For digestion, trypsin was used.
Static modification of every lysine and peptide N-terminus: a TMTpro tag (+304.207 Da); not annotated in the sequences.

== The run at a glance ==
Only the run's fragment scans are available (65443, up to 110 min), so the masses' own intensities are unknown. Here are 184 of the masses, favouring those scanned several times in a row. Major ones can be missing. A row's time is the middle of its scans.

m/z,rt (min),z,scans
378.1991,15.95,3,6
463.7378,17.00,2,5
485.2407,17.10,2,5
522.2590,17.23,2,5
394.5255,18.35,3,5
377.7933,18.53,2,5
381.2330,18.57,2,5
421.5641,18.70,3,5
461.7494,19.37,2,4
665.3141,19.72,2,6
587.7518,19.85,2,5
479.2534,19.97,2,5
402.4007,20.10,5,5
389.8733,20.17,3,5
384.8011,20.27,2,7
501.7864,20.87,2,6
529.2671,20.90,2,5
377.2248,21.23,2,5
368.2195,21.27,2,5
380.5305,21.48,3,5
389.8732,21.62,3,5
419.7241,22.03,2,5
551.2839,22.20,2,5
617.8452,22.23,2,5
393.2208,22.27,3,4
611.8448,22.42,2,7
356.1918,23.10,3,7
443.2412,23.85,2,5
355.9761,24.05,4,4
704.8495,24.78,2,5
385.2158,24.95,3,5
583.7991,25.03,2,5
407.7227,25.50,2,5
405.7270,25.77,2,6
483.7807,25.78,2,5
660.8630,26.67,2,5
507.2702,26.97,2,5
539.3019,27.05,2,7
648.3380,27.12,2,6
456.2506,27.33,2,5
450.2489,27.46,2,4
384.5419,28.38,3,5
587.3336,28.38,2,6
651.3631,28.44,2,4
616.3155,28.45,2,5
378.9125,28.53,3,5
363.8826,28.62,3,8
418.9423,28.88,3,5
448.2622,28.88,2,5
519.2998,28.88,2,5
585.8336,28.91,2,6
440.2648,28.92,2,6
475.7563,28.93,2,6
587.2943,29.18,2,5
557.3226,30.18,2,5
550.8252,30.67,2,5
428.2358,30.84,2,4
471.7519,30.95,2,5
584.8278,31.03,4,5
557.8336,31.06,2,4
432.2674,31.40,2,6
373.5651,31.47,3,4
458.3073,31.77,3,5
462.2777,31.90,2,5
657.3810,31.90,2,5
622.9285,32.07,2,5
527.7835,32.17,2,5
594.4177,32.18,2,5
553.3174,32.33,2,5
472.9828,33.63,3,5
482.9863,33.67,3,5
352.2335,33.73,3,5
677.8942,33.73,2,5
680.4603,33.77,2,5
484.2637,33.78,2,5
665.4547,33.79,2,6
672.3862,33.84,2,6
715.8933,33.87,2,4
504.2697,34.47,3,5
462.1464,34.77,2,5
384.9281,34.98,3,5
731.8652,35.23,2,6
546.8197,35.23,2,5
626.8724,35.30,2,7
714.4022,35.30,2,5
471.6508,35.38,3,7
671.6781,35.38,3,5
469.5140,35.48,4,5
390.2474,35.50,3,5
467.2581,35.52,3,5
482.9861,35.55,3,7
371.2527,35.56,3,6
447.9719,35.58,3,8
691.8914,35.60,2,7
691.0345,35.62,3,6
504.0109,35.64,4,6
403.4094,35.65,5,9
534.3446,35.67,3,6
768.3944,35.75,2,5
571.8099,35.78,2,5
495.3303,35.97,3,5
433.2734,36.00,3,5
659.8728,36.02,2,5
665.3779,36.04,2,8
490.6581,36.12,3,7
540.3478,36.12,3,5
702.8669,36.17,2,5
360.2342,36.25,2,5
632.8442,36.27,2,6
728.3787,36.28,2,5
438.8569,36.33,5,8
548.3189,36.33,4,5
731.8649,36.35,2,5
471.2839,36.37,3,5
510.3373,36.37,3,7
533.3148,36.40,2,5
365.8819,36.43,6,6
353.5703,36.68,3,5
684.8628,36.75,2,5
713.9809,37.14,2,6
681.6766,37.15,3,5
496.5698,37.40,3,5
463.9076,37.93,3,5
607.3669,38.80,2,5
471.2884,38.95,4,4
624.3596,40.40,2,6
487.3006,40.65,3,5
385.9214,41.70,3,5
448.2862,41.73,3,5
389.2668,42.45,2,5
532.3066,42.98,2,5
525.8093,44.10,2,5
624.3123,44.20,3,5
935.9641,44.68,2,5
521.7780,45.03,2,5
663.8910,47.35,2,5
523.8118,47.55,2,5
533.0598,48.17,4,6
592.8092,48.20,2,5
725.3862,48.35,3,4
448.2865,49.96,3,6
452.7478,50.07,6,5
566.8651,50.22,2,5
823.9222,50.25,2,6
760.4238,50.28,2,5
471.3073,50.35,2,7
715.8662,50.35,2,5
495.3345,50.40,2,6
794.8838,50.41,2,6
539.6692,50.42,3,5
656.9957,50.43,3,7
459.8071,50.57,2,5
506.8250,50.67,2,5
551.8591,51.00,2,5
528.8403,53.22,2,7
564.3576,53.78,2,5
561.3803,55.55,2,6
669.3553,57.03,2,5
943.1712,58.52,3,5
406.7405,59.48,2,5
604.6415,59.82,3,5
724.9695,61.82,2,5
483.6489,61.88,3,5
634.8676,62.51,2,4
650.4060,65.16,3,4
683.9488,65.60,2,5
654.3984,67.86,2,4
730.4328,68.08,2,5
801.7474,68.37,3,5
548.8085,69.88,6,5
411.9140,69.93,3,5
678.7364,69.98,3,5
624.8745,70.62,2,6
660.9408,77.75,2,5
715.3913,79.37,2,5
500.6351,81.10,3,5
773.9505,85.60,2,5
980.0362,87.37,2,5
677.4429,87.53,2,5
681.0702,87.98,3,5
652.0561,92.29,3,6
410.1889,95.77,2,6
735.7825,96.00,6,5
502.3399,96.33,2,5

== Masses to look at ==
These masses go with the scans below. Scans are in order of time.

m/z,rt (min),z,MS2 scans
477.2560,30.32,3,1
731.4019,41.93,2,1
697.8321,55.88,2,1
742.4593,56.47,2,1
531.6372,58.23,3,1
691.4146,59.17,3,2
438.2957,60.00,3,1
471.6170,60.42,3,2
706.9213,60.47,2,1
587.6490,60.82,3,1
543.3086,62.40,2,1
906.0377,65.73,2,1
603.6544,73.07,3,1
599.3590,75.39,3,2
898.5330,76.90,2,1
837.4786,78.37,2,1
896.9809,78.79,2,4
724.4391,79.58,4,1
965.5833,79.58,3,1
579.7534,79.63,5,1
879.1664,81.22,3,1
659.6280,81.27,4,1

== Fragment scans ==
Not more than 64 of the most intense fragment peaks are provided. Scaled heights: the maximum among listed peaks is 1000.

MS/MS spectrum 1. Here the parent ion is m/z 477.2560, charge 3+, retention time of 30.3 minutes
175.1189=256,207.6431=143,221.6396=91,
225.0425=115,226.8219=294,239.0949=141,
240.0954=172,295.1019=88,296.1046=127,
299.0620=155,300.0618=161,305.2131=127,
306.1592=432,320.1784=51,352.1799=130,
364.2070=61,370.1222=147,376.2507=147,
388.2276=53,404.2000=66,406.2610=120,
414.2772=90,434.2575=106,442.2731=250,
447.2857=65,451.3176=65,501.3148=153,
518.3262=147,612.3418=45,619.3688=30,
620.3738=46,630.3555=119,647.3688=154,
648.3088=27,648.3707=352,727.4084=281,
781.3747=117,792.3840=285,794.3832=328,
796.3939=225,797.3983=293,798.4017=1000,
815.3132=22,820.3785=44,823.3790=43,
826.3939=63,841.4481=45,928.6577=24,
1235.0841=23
Proposed sequence: HM[+15.9949]NPELVNR
Chance of being right: 99%
Peak assignments: y1 (175.1189), b1++ (221.6396), cleaved tag (305.2131), b3++ (352.1799), y6++ (364.2070), y3 (388.2276), a1 (414.2772), b1 (442.2731), y4 (501.3148), y5-H2O (612.3418), y5 (630.3555), y6 (727.4084), y7 (841.4481)

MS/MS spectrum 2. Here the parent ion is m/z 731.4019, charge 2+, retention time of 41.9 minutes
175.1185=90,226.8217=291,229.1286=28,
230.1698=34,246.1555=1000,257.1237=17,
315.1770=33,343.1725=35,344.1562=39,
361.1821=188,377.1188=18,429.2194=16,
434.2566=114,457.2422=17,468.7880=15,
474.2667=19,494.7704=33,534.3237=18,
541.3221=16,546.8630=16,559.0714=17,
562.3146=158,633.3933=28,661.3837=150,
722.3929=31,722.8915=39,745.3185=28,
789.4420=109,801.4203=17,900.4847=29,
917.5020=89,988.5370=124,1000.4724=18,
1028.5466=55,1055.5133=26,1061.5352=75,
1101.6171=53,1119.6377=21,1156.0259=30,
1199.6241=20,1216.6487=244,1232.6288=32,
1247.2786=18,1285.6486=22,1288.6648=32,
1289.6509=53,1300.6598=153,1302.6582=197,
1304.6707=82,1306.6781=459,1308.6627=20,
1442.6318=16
Proposed sequence: EQVQQALN[+0.9840]AR
Chance of being right: 99%
Peak assignments: y1 (175.1185), y2-NH3 (229.1286), y2 (246.1555), int. QQ (257.1237), y3-H2O (343.1725), y3-NH3 (344.1562), y3 (361.1821), b1 (434.2566), y4-NH3 (457.2422), y4 (474.2667), a2 (534.3237), b2 (562.3146), a3 (633.3933), b3 (661.3837), precursor-H2O++ (722.3929), precursor-NH3++ (722.8915), b4 (789.4420), y7 (801.4203), y8 (900.4847), b5 (917.5020), b6 (988.5370), y9 (1028.5466), b7 (1101.6171), b8-NH3 (1199.6241), b8 (1216.6487)

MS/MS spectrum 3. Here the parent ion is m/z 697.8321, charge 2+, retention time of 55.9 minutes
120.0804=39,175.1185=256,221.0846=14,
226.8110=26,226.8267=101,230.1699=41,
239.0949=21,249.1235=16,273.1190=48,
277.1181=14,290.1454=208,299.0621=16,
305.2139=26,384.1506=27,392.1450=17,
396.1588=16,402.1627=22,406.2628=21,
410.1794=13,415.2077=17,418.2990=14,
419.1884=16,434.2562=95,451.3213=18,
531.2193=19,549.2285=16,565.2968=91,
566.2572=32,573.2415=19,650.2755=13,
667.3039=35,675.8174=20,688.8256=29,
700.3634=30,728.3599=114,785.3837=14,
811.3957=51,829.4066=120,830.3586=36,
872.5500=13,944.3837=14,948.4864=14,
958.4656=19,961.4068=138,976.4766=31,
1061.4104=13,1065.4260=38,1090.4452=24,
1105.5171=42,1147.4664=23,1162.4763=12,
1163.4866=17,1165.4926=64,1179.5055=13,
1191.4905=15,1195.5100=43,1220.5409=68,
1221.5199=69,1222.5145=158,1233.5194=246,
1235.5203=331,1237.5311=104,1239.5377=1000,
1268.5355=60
Proposed sequence: EMYTFEDR
Chance of being right: 99%
Peak assignments: imm F (120.0804), y1 (175.1185), y2-NH3 (273.1190), y2 (290.1454), cleaved tag (305.2139), int. FED (392.1450), int. MYT (396.1588), y3-NH3 (402.1627), a1 (406.2628), y3 (419.1884), b1 (434.2562), y4-NH3 (549.2285), b2 (565.2968), y4 (566.2572), y5-NH3 (650.2755), y5 (667.3039), precursor-H2O++ (688.8256), a3 (700.3634), b3 (728.3599), b4-H2O (811.3957), b4 (829.4066), y6 (830.3586), y7-NH3 (944.3837), a5 (948.4864), b5-H2O (958.4656), y7 (961.4068), b5 (976.4766), b6 (1105.5171), b7 (1220.5409)

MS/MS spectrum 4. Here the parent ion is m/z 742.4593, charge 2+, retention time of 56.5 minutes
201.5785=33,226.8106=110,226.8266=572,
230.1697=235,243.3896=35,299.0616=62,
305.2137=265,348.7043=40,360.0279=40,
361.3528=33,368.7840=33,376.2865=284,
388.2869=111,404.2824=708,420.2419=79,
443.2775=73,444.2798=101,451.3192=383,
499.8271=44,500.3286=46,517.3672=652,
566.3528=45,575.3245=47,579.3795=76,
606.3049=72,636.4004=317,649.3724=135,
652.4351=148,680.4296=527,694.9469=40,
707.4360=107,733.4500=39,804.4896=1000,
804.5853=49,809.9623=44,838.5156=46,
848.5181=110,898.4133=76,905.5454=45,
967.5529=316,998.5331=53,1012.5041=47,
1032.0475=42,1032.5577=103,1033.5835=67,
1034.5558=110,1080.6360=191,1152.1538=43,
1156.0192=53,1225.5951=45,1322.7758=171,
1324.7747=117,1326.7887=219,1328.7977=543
Proposed sequence: VIYPAGQK
Chance of being right: 99%
Peak assignments: cleaved tag (305.2137), a1 (376.2865), b1 (404.2824), y1 (451.3192), b2 (517.3672), y2 (579.3795), y3 (636.4004), a3 (652.4351), b3 (680.4296), y4 (707.4360), precursor-H2O++ (733.4500), y5 (804.4896), b5 (848.5181), b6 (905.5454), y6 (967.5529), y7 (1080.6360)

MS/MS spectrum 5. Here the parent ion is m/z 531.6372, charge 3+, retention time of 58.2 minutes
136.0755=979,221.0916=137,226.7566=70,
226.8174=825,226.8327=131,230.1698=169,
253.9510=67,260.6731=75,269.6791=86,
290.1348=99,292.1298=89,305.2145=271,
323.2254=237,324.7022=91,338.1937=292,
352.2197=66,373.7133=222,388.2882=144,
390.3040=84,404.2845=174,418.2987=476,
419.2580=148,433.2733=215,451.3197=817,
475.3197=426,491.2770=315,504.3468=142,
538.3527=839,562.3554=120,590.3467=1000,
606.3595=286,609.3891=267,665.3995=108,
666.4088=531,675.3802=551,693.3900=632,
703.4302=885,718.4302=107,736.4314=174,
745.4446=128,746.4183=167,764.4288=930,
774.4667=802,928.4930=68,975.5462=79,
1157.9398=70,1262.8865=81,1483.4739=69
Proposed sequence: IGMSAYGASK
Chance of being right: 99%
Peak assignments: imm Y (136.0755), int. YG (221.0916), y2-H2O++ (260.6731), y2++ (269.6791), int. AYG (292.1298), cleaved tag (305.2145), y4-H2O++ (324.7022), a1 (390.3040), b1 (418.2987), y1 (451.3197), b2 (475.3197), y2 (538.3527), b3 (606.3595), y3 (609.3891), a4 (665.3995), y4 (666.4088), b4-H2O (675.3802), b4 (693.3900), a5 (736.4314), b5-H2O (746.4183), b5 (764.4288)

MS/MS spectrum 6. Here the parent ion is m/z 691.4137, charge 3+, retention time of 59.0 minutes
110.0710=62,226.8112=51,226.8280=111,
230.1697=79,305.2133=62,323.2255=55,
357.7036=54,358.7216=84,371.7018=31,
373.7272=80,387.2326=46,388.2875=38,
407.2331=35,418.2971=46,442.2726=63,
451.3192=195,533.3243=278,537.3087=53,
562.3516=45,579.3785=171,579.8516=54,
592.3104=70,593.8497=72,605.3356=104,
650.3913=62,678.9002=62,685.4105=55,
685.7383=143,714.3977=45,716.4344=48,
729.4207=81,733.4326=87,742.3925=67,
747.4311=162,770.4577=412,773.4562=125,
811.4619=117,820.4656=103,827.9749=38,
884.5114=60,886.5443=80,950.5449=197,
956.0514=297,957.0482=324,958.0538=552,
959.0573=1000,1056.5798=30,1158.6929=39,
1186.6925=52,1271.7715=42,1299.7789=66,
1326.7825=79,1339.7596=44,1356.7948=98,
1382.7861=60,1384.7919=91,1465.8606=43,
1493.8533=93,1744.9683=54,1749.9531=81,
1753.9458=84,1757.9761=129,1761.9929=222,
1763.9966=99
Proposed sequence: LDGRPVMIIGHQK
Chance of being right: 99%
Peak assignments: imm H (110.0710), cleaved tag (305.2133), y3++ (358.7216), b4++ (373.7272), y4++ (387.2326), b1 (418.2971), y1 (451.3192), b2 (533.3243), b7++ (537.3087), a3 (562.3516), y2 (579.3785), b8++ (593.8497), b9++ (650.3913), b10++ (678.9002), precursor-H2O+++ (685.4105), precursor-NH3+++ (685.7383), y3 (716.4344), b4-NH3 (729.4207), y10-NH3++ (733.4326), b11++ (747.4311), y11++ (770.4577), y4 (773.4562), b12++ (811.4619), y12++ (827.9749), y5 (886.5443), b7-NH3 (1056.5798), a8 (1158.6929), b8 (1186.6925), b9 (1299.7789), y9 (1326.7825), b10-NH3 (1339.7596), b10 (1356.7948), y10-NH3 (1465.8606), b11 (1493.8533)

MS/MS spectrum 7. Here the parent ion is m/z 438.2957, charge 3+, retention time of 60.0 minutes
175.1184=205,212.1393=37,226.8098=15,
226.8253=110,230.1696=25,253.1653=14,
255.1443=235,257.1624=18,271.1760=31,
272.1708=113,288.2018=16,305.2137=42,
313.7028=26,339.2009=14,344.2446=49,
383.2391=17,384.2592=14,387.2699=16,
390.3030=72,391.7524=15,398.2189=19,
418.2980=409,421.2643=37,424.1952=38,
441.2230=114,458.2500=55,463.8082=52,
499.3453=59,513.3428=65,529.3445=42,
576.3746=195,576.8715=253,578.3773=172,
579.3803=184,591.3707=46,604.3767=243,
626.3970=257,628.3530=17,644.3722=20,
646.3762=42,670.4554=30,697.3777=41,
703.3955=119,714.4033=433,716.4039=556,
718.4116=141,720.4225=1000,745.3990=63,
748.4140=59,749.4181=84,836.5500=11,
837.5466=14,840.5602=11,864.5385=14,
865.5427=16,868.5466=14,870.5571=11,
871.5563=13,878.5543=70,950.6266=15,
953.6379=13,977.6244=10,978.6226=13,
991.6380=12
Proposed sequence: LIRPAAVLR
Chance of being right: 95%
Peak assignments: y1 (175.1184), y2-NH3 (271.1760), y2 (288.2018), cleaved tag (305.2137), y6++ (313.7028), int. PAAV (339.2009), b3++ (344.2446), y7-NH3++ (383.2391), b4-NH3++ (384.2592), y3 (387.2699), a1 (390.3030), y7++ (391.7524), b1 (418.2980), b6++ (463.8082), b7++ (513.3428), y5 (529.3445), y6 (626.3970), b3-NH3 (670.4554), y8-NH3 (878.5543)

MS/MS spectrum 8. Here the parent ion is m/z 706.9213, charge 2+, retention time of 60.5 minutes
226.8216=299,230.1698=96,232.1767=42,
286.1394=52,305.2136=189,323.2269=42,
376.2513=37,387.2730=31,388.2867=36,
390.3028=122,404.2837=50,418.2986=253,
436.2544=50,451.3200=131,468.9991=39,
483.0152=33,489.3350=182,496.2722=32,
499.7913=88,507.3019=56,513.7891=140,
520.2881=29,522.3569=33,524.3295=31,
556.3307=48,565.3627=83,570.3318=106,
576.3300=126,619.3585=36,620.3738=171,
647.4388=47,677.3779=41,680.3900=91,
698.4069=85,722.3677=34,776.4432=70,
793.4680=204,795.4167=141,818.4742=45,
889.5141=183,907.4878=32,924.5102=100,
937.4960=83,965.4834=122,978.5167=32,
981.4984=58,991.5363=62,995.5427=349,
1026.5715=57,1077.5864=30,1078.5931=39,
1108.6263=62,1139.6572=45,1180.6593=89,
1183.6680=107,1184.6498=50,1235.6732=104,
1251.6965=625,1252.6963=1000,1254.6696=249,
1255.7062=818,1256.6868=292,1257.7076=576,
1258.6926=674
Proposed sequence: IAMPTAHLVR
Chance of being right: 99%
Peak assignments: cleaved tag (305.2136), y3 (387.2730), a1 (390.3028), b1 (418.2986), b2 (489.3350), y4-NH3 (507.3019), b7++ (513.7891), int. PTAHL (520.2881), y4 (524.3295), b8++ (570.3318), int. PTAHLV (619.3585), b3 (620.3738), precursor-NH3++ (698.4069), y7-NH3 (776.4432), y7 (793.4680), b5 (818.4742), b6 (889.5141), y8-NH3 (907.4878), y8 (924.5102), y9-NH3 (978.5167), y9 (995.5427), b7 (1026.5715), b8 (1139.6572)

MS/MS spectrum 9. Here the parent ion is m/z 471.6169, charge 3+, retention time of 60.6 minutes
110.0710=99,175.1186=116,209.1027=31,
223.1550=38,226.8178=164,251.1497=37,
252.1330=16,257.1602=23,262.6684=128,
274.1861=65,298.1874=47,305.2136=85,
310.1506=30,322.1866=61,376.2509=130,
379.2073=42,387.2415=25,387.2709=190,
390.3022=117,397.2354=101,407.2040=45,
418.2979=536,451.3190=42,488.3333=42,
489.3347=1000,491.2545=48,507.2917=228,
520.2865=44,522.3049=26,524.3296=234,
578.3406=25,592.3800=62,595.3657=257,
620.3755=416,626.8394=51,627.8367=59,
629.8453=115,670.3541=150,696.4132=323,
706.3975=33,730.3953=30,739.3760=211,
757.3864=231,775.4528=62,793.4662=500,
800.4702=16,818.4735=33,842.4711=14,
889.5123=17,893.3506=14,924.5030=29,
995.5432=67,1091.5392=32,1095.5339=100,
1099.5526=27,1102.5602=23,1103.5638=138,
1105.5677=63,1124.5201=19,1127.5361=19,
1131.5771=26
Same neutral mass as scan 8, at another charge and at about the same time. Recurring here: scan 8's b3, b5, b6, y3, y4, y7, y8 and y9.
Proposed sequence: IAMPTAHLVR
Chance of being right: 99%
Peak assignments: imm H (110.0710), y1 (175.1186), int. AH (209.1027), int. HL-CO (223.1550), int. HL (251.1497), y2-NH3 (257.1602), y4++ (262.6684), y2 (274.1861), y5++ (298.1874), cleaved tag (305.2136), int. TAH (310.1506), int. AHL (322.1866), y3 (387.2709), a1 (390.3022), y7++ (397.2354), int. PTAH (407.2040), b1 (418.2979), b2 (489.3347), int. PTAHL (520.2865), y4 (524.3296), y5-NH3 (578.3406), a3 (592.3800), y5 (595.3657), b3 (620.3755), y6 (696.4132), y7-H2O (775.4528), y7 (793.4662), b5-H2O (800.4702), b5 (818.4735), b6 (889.5123), y8 (924.5030), y9 (995.5432)

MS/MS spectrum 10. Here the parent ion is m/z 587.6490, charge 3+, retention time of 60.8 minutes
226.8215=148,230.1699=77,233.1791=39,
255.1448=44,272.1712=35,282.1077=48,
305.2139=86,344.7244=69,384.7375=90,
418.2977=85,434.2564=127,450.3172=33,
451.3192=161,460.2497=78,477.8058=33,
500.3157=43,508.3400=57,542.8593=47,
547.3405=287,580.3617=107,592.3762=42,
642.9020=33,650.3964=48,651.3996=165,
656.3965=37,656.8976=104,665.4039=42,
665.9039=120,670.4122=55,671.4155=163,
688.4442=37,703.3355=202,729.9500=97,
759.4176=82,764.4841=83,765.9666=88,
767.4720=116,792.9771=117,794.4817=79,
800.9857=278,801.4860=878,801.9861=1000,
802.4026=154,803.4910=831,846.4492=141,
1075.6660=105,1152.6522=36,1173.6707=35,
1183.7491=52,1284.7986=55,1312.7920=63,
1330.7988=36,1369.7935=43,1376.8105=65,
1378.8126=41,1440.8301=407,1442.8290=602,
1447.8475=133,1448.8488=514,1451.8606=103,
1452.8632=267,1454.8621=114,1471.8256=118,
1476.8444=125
Proposed sequence: EIPDSIVNESTPR
Chance of being right: 90%
Peak assignments: y2-NH3 (255.1448), y2 (272.1712), cleaved tag (305.2139), b1 (434.2564), y4 (460.2497), b2 (547.3405), y6 (703.3355), b4 (759.4176), y7 (802.4026), b5 (846.4492)
Further peaks fit a co-eluting peptide: LNRPLTLAEK (3+), giving y1 (451.3192), y2 (580.3617), y3 (651.3996), b3 (688.4442), y4 (764.4841), y7 (1075.6660), b8 (1183.7491), b9 (1312.7920)

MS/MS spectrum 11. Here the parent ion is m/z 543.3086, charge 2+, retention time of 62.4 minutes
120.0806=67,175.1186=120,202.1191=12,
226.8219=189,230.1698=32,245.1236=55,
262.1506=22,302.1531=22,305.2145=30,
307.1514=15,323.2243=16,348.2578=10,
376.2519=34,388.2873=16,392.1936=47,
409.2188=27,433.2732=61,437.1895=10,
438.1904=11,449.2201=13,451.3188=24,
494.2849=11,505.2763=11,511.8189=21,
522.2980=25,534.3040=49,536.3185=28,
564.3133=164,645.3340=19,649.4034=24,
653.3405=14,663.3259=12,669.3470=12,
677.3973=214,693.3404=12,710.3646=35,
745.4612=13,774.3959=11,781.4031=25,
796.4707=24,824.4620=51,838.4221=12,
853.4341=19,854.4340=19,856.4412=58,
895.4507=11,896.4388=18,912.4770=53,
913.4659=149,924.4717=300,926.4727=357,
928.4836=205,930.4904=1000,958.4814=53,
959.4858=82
Proposed sequence: AGMLFSR
Chance of being right: 99%
Peak assignments: imm F (120.0806), y1 (175.1186), y2-NH3 (245.1236), y2 (262.1506), int. GML (302.1531), cleaved tag (305.2145), a1 (348.2578), b1 (376.2519), y3-NH3 (392.1936), y3 (409.2188), b2 (433.2732), int. GMLF (449.2201), y4-NH3 (505.2763), y4 (522.2980), precursor-H2O++ (534.3040), a3 (536.3185), b3 (564.3133), a4 (649.4034), y5 (653.3405), b4 (677.3973), y6-NH3 (693.3404), y6 (710.3646), a5 (796.4707), b5 (824.4620)

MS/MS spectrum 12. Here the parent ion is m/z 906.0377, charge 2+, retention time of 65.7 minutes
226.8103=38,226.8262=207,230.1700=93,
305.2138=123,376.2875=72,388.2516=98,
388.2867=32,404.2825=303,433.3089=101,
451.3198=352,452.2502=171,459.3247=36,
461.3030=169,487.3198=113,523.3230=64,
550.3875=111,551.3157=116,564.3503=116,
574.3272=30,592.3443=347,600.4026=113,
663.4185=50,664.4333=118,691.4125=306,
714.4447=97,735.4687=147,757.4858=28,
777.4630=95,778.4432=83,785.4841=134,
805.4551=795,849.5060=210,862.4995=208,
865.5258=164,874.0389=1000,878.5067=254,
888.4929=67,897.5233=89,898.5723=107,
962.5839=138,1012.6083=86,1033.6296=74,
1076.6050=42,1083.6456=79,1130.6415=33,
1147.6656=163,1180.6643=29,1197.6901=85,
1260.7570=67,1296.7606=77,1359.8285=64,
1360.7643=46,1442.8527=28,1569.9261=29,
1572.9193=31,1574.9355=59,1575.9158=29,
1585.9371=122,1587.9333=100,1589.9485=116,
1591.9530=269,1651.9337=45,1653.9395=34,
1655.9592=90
Proposed sequence: M[+15.9949]VINALNANVK
Chance of being right: 99%
Peak assignments: cleaved tag (305.2138), y1-H2O (433.3089), y1 (451.3198), b1 (452.2502), b2-CH4SO (487.3198), a2 (523.3230), y2 (550.3875), b2 (551.3157), b3-CH4SO (600.4026), y3 (664.4333), b4-CH4SO (714.4447), y4 (735.4687), b4 (778.4432), b5-CH4SO (785.4841), y5 (849.5060), precursor-CH4SO++ (874.0389), precursor-NH3++ (897.5233), b6-CH4SO (898.5723), b7-CH4SO (1012.6083), y7 (1033.6296), b7 (1076.6050), b8-CH4SO (1083.6456), b9-CH4SO (1197.6901), y9 (1260.7570), b10-CH4SO (1296.7606), y10 (1359.8285), b10 (1360.7643)

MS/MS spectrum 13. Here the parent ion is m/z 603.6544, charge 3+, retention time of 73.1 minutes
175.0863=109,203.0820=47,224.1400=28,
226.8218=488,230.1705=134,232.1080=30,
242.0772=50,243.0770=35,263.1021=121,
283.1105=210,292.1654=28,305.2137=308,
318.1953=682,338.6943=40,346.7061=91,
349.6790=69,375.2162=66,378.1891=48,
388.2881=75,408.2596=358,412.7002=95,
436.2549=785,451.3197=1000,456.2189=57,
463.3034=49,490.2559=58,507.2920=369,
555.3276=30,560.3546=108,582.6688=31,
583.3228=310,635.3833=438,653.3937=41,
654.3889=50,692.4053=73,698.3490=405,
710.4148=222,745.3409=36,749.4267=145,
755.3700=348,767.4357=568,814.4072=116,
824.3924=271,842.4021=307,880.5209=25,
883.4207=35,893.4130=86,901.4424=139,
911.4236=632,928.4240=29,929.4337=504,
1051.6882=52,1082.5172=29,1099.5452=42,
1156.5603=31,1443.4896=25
Proposed sequence: MFDGSSIGGW[+15.9949]K
Chance of being right: 90%
Peak assignments: int. FD (263.1021), cleaved tag (305.2137), a1 (408.2596), b1 (436.2549), y1 (451.3197), a2 (555.3276), b2 (583.3228), y2-H2O (635.3833), y2 (653.3937), y3-H2O (692.4053), b3 (698.3490), y3 (710.4148), y4-H2O (749.4267), b4 (755.3700), y4 (767.4357), a5 (814.4072), b5-H2O (824.3924), b5 (842.4021), y5 (880.5209), a6 (901.4424), b6-H2O (911.4236), b6 (929.4337), b8 (1099.5452), b9 (1156.5603)

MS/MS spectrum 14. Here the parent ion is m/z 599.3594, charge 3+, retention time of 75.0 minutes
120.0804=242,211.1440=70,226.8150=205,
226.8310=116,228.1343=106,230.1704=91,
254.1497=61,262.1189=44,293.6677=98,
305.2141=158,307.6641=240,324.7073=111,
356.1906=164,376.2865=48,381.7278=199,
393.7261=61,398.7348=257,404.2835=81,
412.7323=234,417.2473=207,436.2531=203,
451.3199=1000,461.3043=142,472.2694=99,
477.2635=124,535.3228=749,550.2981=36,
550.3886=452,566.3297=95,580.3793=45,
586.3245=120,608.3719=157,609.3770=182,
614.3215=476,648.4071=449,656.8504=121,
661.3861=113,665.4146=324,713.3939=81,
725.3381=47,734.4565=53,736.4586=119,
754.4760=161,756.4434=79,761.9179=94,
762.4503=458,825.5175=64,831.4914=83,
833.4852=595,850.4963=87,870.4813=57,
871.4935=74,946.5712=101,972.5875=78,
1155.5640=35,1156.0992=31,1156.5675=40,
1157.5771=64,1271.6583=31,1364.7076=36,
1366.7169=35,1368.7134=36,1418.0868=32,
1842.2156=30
Proposed sequence: MVINALNAN[+0.9840]VK
Chance of being right: 99%
Peak assignments: int. IN (228.1343), cleaved tag (305.2141), b1 (436.2531), y1 (451.3199), b2 (535.3228), y2 (550.3886), b3 (648.4071), y3 (665.4146), a4 (734.4565), y4 (736.4586), b4 (762.4503), b5 (833.4852), y5 (850.4963), b6 (946.5712)

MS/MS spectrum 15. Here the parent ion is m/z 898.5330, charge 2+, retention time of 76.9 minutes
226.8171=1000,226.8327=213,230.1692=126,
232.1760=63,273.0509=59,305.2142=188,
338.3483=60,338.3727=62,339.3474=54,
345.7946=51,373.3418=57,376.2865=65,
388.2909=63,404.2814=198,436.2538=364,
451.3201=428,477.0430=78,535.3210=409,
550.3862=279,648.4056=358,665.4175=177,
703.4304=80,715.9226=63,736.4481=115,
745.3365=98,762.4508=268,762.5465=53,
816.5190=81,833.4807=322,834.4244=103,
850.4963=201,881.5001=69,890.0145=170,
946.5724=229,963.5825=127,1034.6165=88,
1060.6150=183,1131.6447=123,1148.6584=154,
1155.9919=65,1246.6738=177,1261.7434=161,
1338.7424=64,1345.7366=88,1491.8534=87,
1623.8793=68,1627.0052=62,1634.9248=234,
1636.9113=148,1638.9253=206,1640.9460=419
Same neutral mass as scan 14, at another charge, but 2 min later. Recurring here: scan 14's b4, b5, b6, y1, y2, y3, y4 and y5.
Proposed sequence: MVINALNAN[+0.9840]VK
Chance of being right: 99%
Peak assignments: cleaved tag (305.2142), b1 (436.2538), y1 (451.3201), b2 (535.3210), y2 (550.3862), b3 (648.4056), y3 (665.4175), y4 (736.4481), b4 (762.4508), b5 (833.4807), y5 (850.4963), precursor-NH3++ (890.0145), b6 (946.5724), y6 (963.5825), y7 (1034.6165), b7 (1060.6150), b8 (1131.6447), y8 (1148.6584), b9 (1246.6738), y9 (1261.7434), b10 (1345.7366)

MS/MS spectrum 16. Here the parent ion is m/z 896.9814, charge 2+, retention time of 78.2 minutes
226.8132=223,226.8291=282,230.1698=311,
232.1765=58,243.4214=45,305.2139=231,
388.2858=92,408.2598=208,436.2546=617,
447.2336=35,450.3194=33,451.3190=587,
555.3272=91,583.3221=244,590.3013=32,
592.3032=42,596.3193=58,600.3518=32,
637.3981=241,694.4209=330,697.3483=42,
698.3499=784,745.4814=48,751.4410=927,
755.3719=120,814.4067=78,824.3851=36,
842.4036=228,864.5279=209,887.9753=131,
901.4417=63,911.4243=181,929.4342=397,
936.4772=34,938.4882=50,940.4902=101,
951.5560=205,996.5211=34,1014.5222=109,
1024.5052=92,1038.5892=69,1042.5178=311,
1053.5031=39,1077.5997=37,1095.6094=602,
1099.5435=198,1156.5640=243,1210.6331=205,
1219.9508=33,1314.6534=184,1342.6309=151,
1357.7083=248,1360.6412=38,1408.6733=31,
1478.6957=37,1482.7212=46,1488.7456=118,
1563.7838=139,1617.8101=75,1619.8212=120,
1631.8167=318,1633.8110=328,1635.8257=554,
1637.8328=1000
Compared with scan 13, this peptide measures about 15.99 Da lighter. Recurring here: scan 13's b2, b3, b4, b5, b6, b8, b9 and y1. Shifted by that mass: that scan's y2 to 637.3981, y3 to 694.4209, y4 to 751.4410, y5 to 864.5279.
Proposed sequence: MFDGSSIGGWK
Chance of being right: 99%
Peak assignments: cleaved tag (305.2139), a1 (408.2598), b1 (436.2546), y1 (451.3190), a2 (555.3272), b2 (583.3221), y2 (637.3981), y3 (694.4209), b3 (698.3499), y4 (751.4410), b4 (755.3719), a5 (814.4067), b5-H2O (824.3851), b5 (842.4036), y5 (864.5279), precursor-H2O++ (887.9753), a6 (901.4417), b6-H2O (911.4243), b6 (929.4342), y6 (951.5560), a7 (1014.5222), b7-H2O (1024.5052), y7 (1038.5892), b7 (1042.5178), y8-H2O (1077.5997), y8 (1095.6094), b8 (1099.5435), b9 (1156.5640), y9 (1210.6331), a10 (1314.6534), b10 (1342.6309), y10 (1357.7083)

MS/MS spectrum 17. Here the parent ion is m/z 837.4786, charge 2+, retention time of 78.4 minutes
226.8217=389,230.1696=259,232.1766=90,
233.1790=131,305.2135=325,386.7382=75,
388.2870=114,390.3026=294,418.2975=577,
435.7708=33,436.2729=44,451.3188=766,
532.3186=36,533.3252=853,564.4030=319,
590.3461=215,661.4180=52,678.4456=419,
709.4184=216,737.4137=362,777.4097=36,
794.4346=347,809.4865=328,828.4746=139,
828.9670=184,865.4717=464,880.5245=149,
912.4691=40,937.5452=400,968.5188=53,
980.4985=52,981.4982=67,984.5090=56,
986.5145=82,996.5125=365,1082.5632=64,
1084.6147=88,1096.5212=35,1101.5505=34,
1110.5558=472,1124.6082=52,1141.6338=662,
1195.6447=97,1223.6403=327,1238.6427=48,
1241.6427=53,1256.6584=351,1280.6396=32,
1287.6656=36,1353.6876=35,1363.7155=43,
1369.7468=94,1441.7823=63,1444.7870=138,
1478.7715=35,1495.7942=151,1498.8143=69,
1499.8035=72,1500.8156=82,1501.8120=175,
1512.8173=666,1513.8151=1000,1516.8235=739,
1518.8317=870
Proposed sequence: IDGFGAMNLK
Chance of being right: 99%
Peak assignments: cleaved tag (305.2135), a1 (390.3026), b1 (418.2975), y1 (451.3188), b2 (533.3252), y2 (564.4030), b3 (590.3461), y3-NH3 (661.4180), y3 (678.4456), a4 (709.4184), b4 (737.4137), b5 (794.4346), y4 (809.4865), precursor-H2O++ (828.4746), precursor-NH3++ (828.9670), b6 (865.4717), y5 (880.5245), y6 (937.5452), a7 (968.5188), b7 (996.5125), a8 (1082.5632), y7 (1084.6147), b8 (1110.5558), y8-NH3 (1124.6082), y8 (1141.6338), a9 (1195.6447), b9 (1223.6403), y9-H2O (1238.6427), y9 (1256.6584)

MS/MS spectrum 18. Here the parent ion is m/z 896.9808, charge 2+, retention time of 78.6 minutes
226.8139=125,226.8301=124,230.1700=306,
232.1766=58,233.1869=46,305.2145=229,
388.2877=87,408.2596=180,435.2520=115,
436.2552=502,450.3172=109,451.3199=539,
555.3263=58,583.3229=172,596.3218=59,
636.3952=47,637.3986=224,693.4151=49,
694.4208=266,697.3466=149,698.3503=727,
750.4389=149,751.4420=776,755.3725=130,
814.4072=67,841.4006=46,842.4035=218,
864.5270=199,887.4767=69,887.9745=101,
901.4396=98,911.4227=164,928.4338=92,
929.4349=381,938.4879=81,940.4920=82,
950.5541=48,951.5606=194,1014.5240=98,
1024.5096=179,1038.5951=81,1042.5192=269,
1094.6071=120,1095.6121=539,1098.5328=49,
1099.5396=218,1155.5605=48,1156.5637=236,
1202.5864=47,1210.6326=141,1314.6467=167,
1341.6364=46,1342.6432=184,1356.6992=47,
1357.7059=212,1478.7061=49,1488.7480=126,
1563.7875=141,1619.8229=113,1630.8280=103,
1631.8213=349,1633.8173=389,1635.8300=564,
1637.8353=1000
Same precursor as scan 16 and at about the same time. Shared peaks include that scan's y3, y4, y5, y6, y7, y8, y9 and y10.
Proposed sequence: MFDGSSIGGWK
Chance of being right: 99%
Peak assignments: cleaved tag (305.2145), a1 (408.2596), b1 (436.2552), y1 (451.3199), a2 (555.3263), b2 (583.3229), y2 (637.3986), y3 (694.4208), b3 (698.3503), y4 (751.4420), b4 (755.3725), a5 (814.4072), b5 (842.4035), y5 (864.5270), precursor-H2O++ (887.9745), a6 (901.4396), b6-H2O (911.4227), b6 (929.4349), y6 (951.5606), a7 (1014.5240), b7-H2O (1024.5096), y7 (1038.5951), b7 (1042.5192), y8 (1095.6121), b8 (1099.5396), b9 (1156.5637), y9 (1210.6326), a10 (1314.6467), b10 (1342.6432), y10 (1357.7059)

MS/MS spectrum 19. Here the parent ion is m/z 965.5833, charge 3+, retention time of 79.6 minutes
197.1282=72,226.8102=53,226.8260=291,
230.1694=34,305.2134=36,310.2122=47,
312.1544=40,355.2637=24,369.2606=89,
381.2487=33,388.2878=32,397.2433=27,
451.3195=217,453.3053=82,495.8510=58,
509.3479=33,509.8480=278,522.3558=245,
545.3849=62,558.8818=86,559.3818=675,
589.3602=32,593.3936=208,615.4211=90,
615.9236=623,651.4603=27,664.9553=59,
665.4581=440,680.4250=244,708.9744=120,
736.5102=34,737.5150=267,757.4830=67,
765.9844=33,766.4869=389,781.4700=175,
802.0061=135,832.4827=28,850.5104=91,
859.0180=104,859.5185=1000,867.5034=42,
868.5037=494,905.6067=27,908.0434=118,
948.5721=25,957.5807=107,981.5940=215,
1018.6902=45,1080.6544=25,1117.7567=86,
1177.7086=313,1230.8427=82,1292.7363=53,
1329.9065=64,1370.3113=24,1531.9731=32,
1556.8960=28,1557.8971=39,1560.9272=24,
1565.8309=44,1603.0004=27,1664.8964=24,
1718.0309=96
Proposed sequence: KPALVIVSDADPVISTSAAK
Chance of being right: 99%
Peak assignments: int. PV (197.1282), cleaved tag (305.2134), int. PVI (310.2122), int. DPV (312.1544), b1++ (369.2606), int. PALV (381.2487), int. PVIS (397.2433), y1 (451.3195), b3++ (453.3053), b4++ (509.8480), y2 (522.3558), b5++ (559.3818), y9++ (589.3602), y3 (593.3936), b6++ (615.9236), b7++ (665.4581), y4 (680.4250), b8++ (708.9744), b1 (737.5150), b9-H2O++ (757.4830), b9++ (766.4869), y5 (781.4700), b10++ (802.0061), b11++ (859.5185), y6 (868.5037), b3 (905.6067), b12++ (908.0434), b13-H2O++ (948.5721), b13++ (957.5807), y7 (981.5940), b4 (1018.6902), y8 (1080.6544), b5 (1117.7567), y9 (1177.7086), b6 (1230.8427), y10 (1292.7363), b7 (1329.9065), b9 (1531.9731), y13 (1565.8309), b10 (1603.0004), y14 (1664.8964), b11 (1718.0309)

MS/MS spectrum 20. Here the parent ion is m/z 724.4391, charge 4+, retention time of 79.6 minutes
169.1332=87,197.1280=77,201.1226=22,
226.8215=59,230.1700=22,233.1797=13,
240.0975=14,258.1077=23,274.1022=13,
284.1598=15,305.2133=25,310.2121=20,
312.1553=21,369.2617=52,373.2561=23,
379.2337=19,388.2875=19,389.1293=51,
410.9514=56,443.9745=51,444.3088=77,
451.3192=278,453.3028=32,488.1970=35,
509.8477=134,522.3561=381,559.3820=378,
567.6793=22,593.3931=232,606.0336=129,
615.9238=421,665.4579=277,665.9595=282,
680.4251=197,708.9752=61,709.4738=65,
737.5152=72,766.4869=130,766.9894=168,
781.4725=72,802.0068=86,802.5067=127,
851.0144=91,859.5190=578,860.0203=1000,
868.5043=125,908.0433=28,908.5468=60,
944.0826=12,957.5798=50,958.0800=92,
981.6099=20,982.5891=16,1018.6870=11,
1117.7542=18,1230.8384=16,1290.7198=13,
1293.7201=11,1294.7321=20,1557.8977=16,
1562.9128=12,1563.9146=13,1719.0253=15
The same neutral mass as scan 19, at another charge and at about the same time. Recurring here: scan 19's b12++, b13++, y1, y2, y3, y4, y5 and y6.
Proposed sequence: KPALVIVSDADPVISTSAAK
Chance of being right: 99%
Peak assignments: int. PV-CO (169.1332), int. PV (197.1280), int. IS (201.1226), int. SDA (274.1022), cleaved tag (305.2133), int. PVI (310.2121), int. DPV (312.1553), b1++ (369.2617), int. SDAD (389.1293), y1 (451.3192), b3++ (453.3028), b4++ (509.8477), y2 (522.3561), b5++ (559.3820), y3 (593.3931), b6++ (615.9238), b7++ (665.4579), b7++ isotope (665.9595), y4 (680.4251), b8++ (708.9752), b8++ isotope (709.4738), b1 (737.5152), b9++ (766.4869), b9++ isotope (766.9894), y5 (781.4725), b10++ (802.0068), b10++ isotope (802.5067), b11++ (859.5190), b11++ isotope (860.0203), y6 (868.5043), b12++ (908.0433), b12++ isotope (908.5468), b13++ (957.5798), b13++ isotope (958.0800), b4 (1018.6870), b5 (1117.7542), b6 (1230.8384)

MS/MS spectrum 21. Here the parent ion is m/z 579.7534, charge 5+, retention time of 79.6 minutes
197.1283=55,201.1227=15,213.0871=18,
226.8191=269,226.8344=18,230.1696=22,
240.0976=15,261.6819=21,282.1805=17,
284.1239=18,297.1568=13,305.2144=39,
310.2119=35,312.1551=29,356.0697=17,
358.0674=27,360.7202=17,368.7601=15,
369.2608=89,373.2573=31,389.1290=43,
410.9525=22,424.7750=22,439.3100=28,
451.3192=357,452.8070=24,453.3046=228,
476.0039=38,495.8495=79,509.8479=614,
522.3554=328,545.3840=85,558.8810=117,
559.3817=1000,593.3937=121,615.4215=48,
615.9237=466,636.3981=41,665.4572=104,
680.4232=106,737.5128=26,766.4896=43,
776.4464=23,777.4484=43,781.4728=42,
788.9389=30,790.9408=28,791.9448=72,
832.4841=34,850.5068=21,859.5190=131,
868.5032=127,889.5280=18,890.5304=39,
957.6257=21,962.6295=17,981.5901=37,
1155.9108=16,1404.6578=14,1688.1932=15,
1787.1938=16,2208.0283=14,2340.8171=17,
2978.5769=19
The same neutral mass as scan 19, at another charge and at about the same time. The peaks in common include that scan's b11++, y1, y2, y3, y4, y5, y6 and y7.
Proposed sequence: KPALVIVSDADPVISTSAAK
Chance of being right: 99%
Peak assignments: int. PV (197.1283), int. IS (201.1227), int. DP (213.0871), y2++ (261.6819), int. PAL (282.1805), int. ADP (284.1239), cleaved tag (305.2144), int. PVI (310.2119), int. DPV (312.1551), b1++ (369.2608), int. SDAD (389.1290), y1 (451.3192), b3++ (453.3046), b4++ (509.8479), y2 (522.3554), b5++ (559.3817), y3 (593.3937), b6++ (615.9237), b7++ (665.4572), y4 (680.4232), b1 (737.5128), b9++ (766.4896), y5 (781.4728), b11++ (859.5190), y6 (868.5032), y7 (981.5901)

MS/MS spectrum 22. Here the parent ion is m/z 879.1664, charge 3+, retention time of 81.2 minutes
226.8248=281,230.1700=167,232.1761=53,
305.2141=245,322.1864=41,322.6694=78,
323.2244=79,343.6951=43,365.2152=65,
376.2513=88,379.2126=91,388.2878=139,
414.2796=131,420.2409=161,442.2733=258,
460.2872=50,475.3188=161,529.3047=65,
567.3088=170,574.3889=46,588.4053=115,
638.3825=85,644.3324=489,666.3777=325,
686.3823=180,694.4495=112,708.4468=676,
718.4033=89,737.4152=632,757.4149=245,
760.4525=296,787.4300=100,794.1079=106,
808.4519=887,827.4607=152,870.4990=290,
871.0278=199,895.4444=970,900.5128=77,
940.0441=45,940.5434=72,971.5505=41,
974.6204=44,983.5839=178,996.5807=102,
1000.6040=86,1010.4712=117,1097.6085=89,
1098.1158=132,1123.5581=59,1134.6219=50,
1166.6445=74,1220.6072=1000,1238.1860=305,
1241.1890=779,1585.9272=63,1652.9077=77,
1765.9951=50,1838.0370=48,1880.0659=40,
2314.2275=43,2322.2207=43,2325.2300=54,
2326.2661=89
Proposed sequence: HSDIILKPLDGMGGASIFR
Chance of being right: 99%
Peak assignments: cleaved tag (305.2141), y2 (322.1864), b3++ (322.6694), b4++ (379.2126), a1 (414.2796), b1 (442.2733), b2 (529.3047), b3 (644.3324), b7++ (708.4468), b4 (757.4149), b5 (870.4990), b10++ (871.0278), y9 (895.4444), y15++ (940.0441), y15++ isotope (940.5434), b6 (983.5839), y16++ (996.5807), y10 (1010.4712), y18++ (1097.6085), y18++ isotope (1098.1158), y11 (1123.5581), y12 (1220.6072), y13 (1652.9077), y14 (1765.9951)

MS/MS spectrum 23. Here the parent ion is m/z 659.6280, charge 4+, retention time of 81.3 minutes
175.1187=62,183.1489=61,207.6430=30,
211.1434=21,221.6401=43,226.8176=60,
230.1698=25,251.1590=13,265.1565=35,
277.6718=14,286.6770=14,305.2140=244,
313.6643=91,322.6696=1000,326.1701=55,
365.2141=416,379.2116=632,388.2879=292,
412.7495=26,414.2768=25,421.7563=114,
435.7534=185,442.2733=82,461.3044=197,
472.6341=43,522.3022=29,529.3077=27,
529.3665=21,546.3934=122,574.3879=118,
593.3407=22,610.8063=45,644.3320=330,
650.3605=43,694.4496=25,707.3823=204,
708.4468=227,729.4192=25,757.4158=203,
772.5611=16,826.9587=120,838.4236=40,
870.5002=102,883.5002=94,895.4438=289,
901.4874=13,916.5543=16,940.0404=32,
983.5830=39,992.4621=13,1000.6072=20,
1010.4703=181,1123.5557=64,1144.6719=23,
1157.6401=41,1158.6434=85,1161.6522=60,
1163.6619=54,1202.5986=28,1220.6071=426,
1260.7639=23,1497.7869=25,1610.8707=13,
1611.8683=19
Same neutral mass as scan 22, at another charge and at about the same time. Shared peaks include scan 22's b5, b6, b7++, y9, y10, y11, y12 and y15++.
Proposed sequence: HSDIILKPLDGMGGASIFR
Chance of being right: 99%
Peak assignments: y1 (175.1187), int. PL-CO (183.1489), int. PL (211.1434), b1++ (221.6401), b2++ (265.1565), cleaved tag (305.2140), b3-H2O++ (313.6643), b3++ (322.6696), int. PLD (326.1701), b4++ (379.2116), a1 (414.2768), b5++ (435.7534), b1 (442.2733), b7+++ (472.6341), y4 (522.3022), b2 (529.3077), int. LK (546.3934), y5 (593.3407), y12++ (610.8063), b3 (644.3320), y6 (650.3605), y7 (707.3823), b7++ (708.4468), a4 (729.4192), b4 (757.4158), int. IILK (772.5611), y13++ (826.9587), y8 (838.4236), b5 (870.5002), y14++ (883.5002), y9 (895.4438), y15++ (940.0404), b6 (983.5830), y10-H2O (992.4621), y10 (1010.4703), y11 (1123.5557), y12-H2O (1202.5986), y12 (1220.6071)

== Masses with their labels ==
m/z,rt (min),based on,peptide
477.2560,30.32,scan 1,HM[+15.9949]NPELVNR
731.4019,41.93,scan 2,EQVQQALN[+0.9840]AR
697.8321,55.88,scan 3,EMYTFEDR
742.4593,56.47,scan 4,VIYPAGQK
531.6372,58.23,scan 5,IGMSAYGASK
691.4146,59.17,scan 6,LDGRPVMIIGHQK
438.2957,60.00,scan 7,LIRPAAVLR
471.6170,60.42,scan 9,IAMPTAHLVR
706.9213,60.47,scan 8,IAMPTAHLVR
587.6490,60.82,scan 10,EIPDSIVNESTPR
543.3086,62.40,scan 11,AGMLFSR
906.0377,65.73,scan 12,M[+15.9949]VINALNANVK
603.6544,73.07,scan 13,MFDGSSIGGW[+15.9949]K
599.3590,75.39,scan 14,MVINALNAN[+0.9840]VK
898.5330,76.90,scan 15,MVINALNAN[+0.9840]VK
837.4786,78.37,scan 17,IDGFGAMNLK
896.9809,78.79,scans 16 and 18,MFDGSSIGGWK
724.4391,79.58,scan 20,KPALVIVSDADPVISTSAAK
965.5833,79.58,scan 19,KPALVIVSDADPVISTSAAK
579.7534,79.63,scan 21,KPALVIVSDADPVISTSAAK
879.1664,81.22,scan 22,HSDIILKPLDGMGGASIFR
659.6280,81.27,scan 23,HSDIILKPLDGMGGASIFR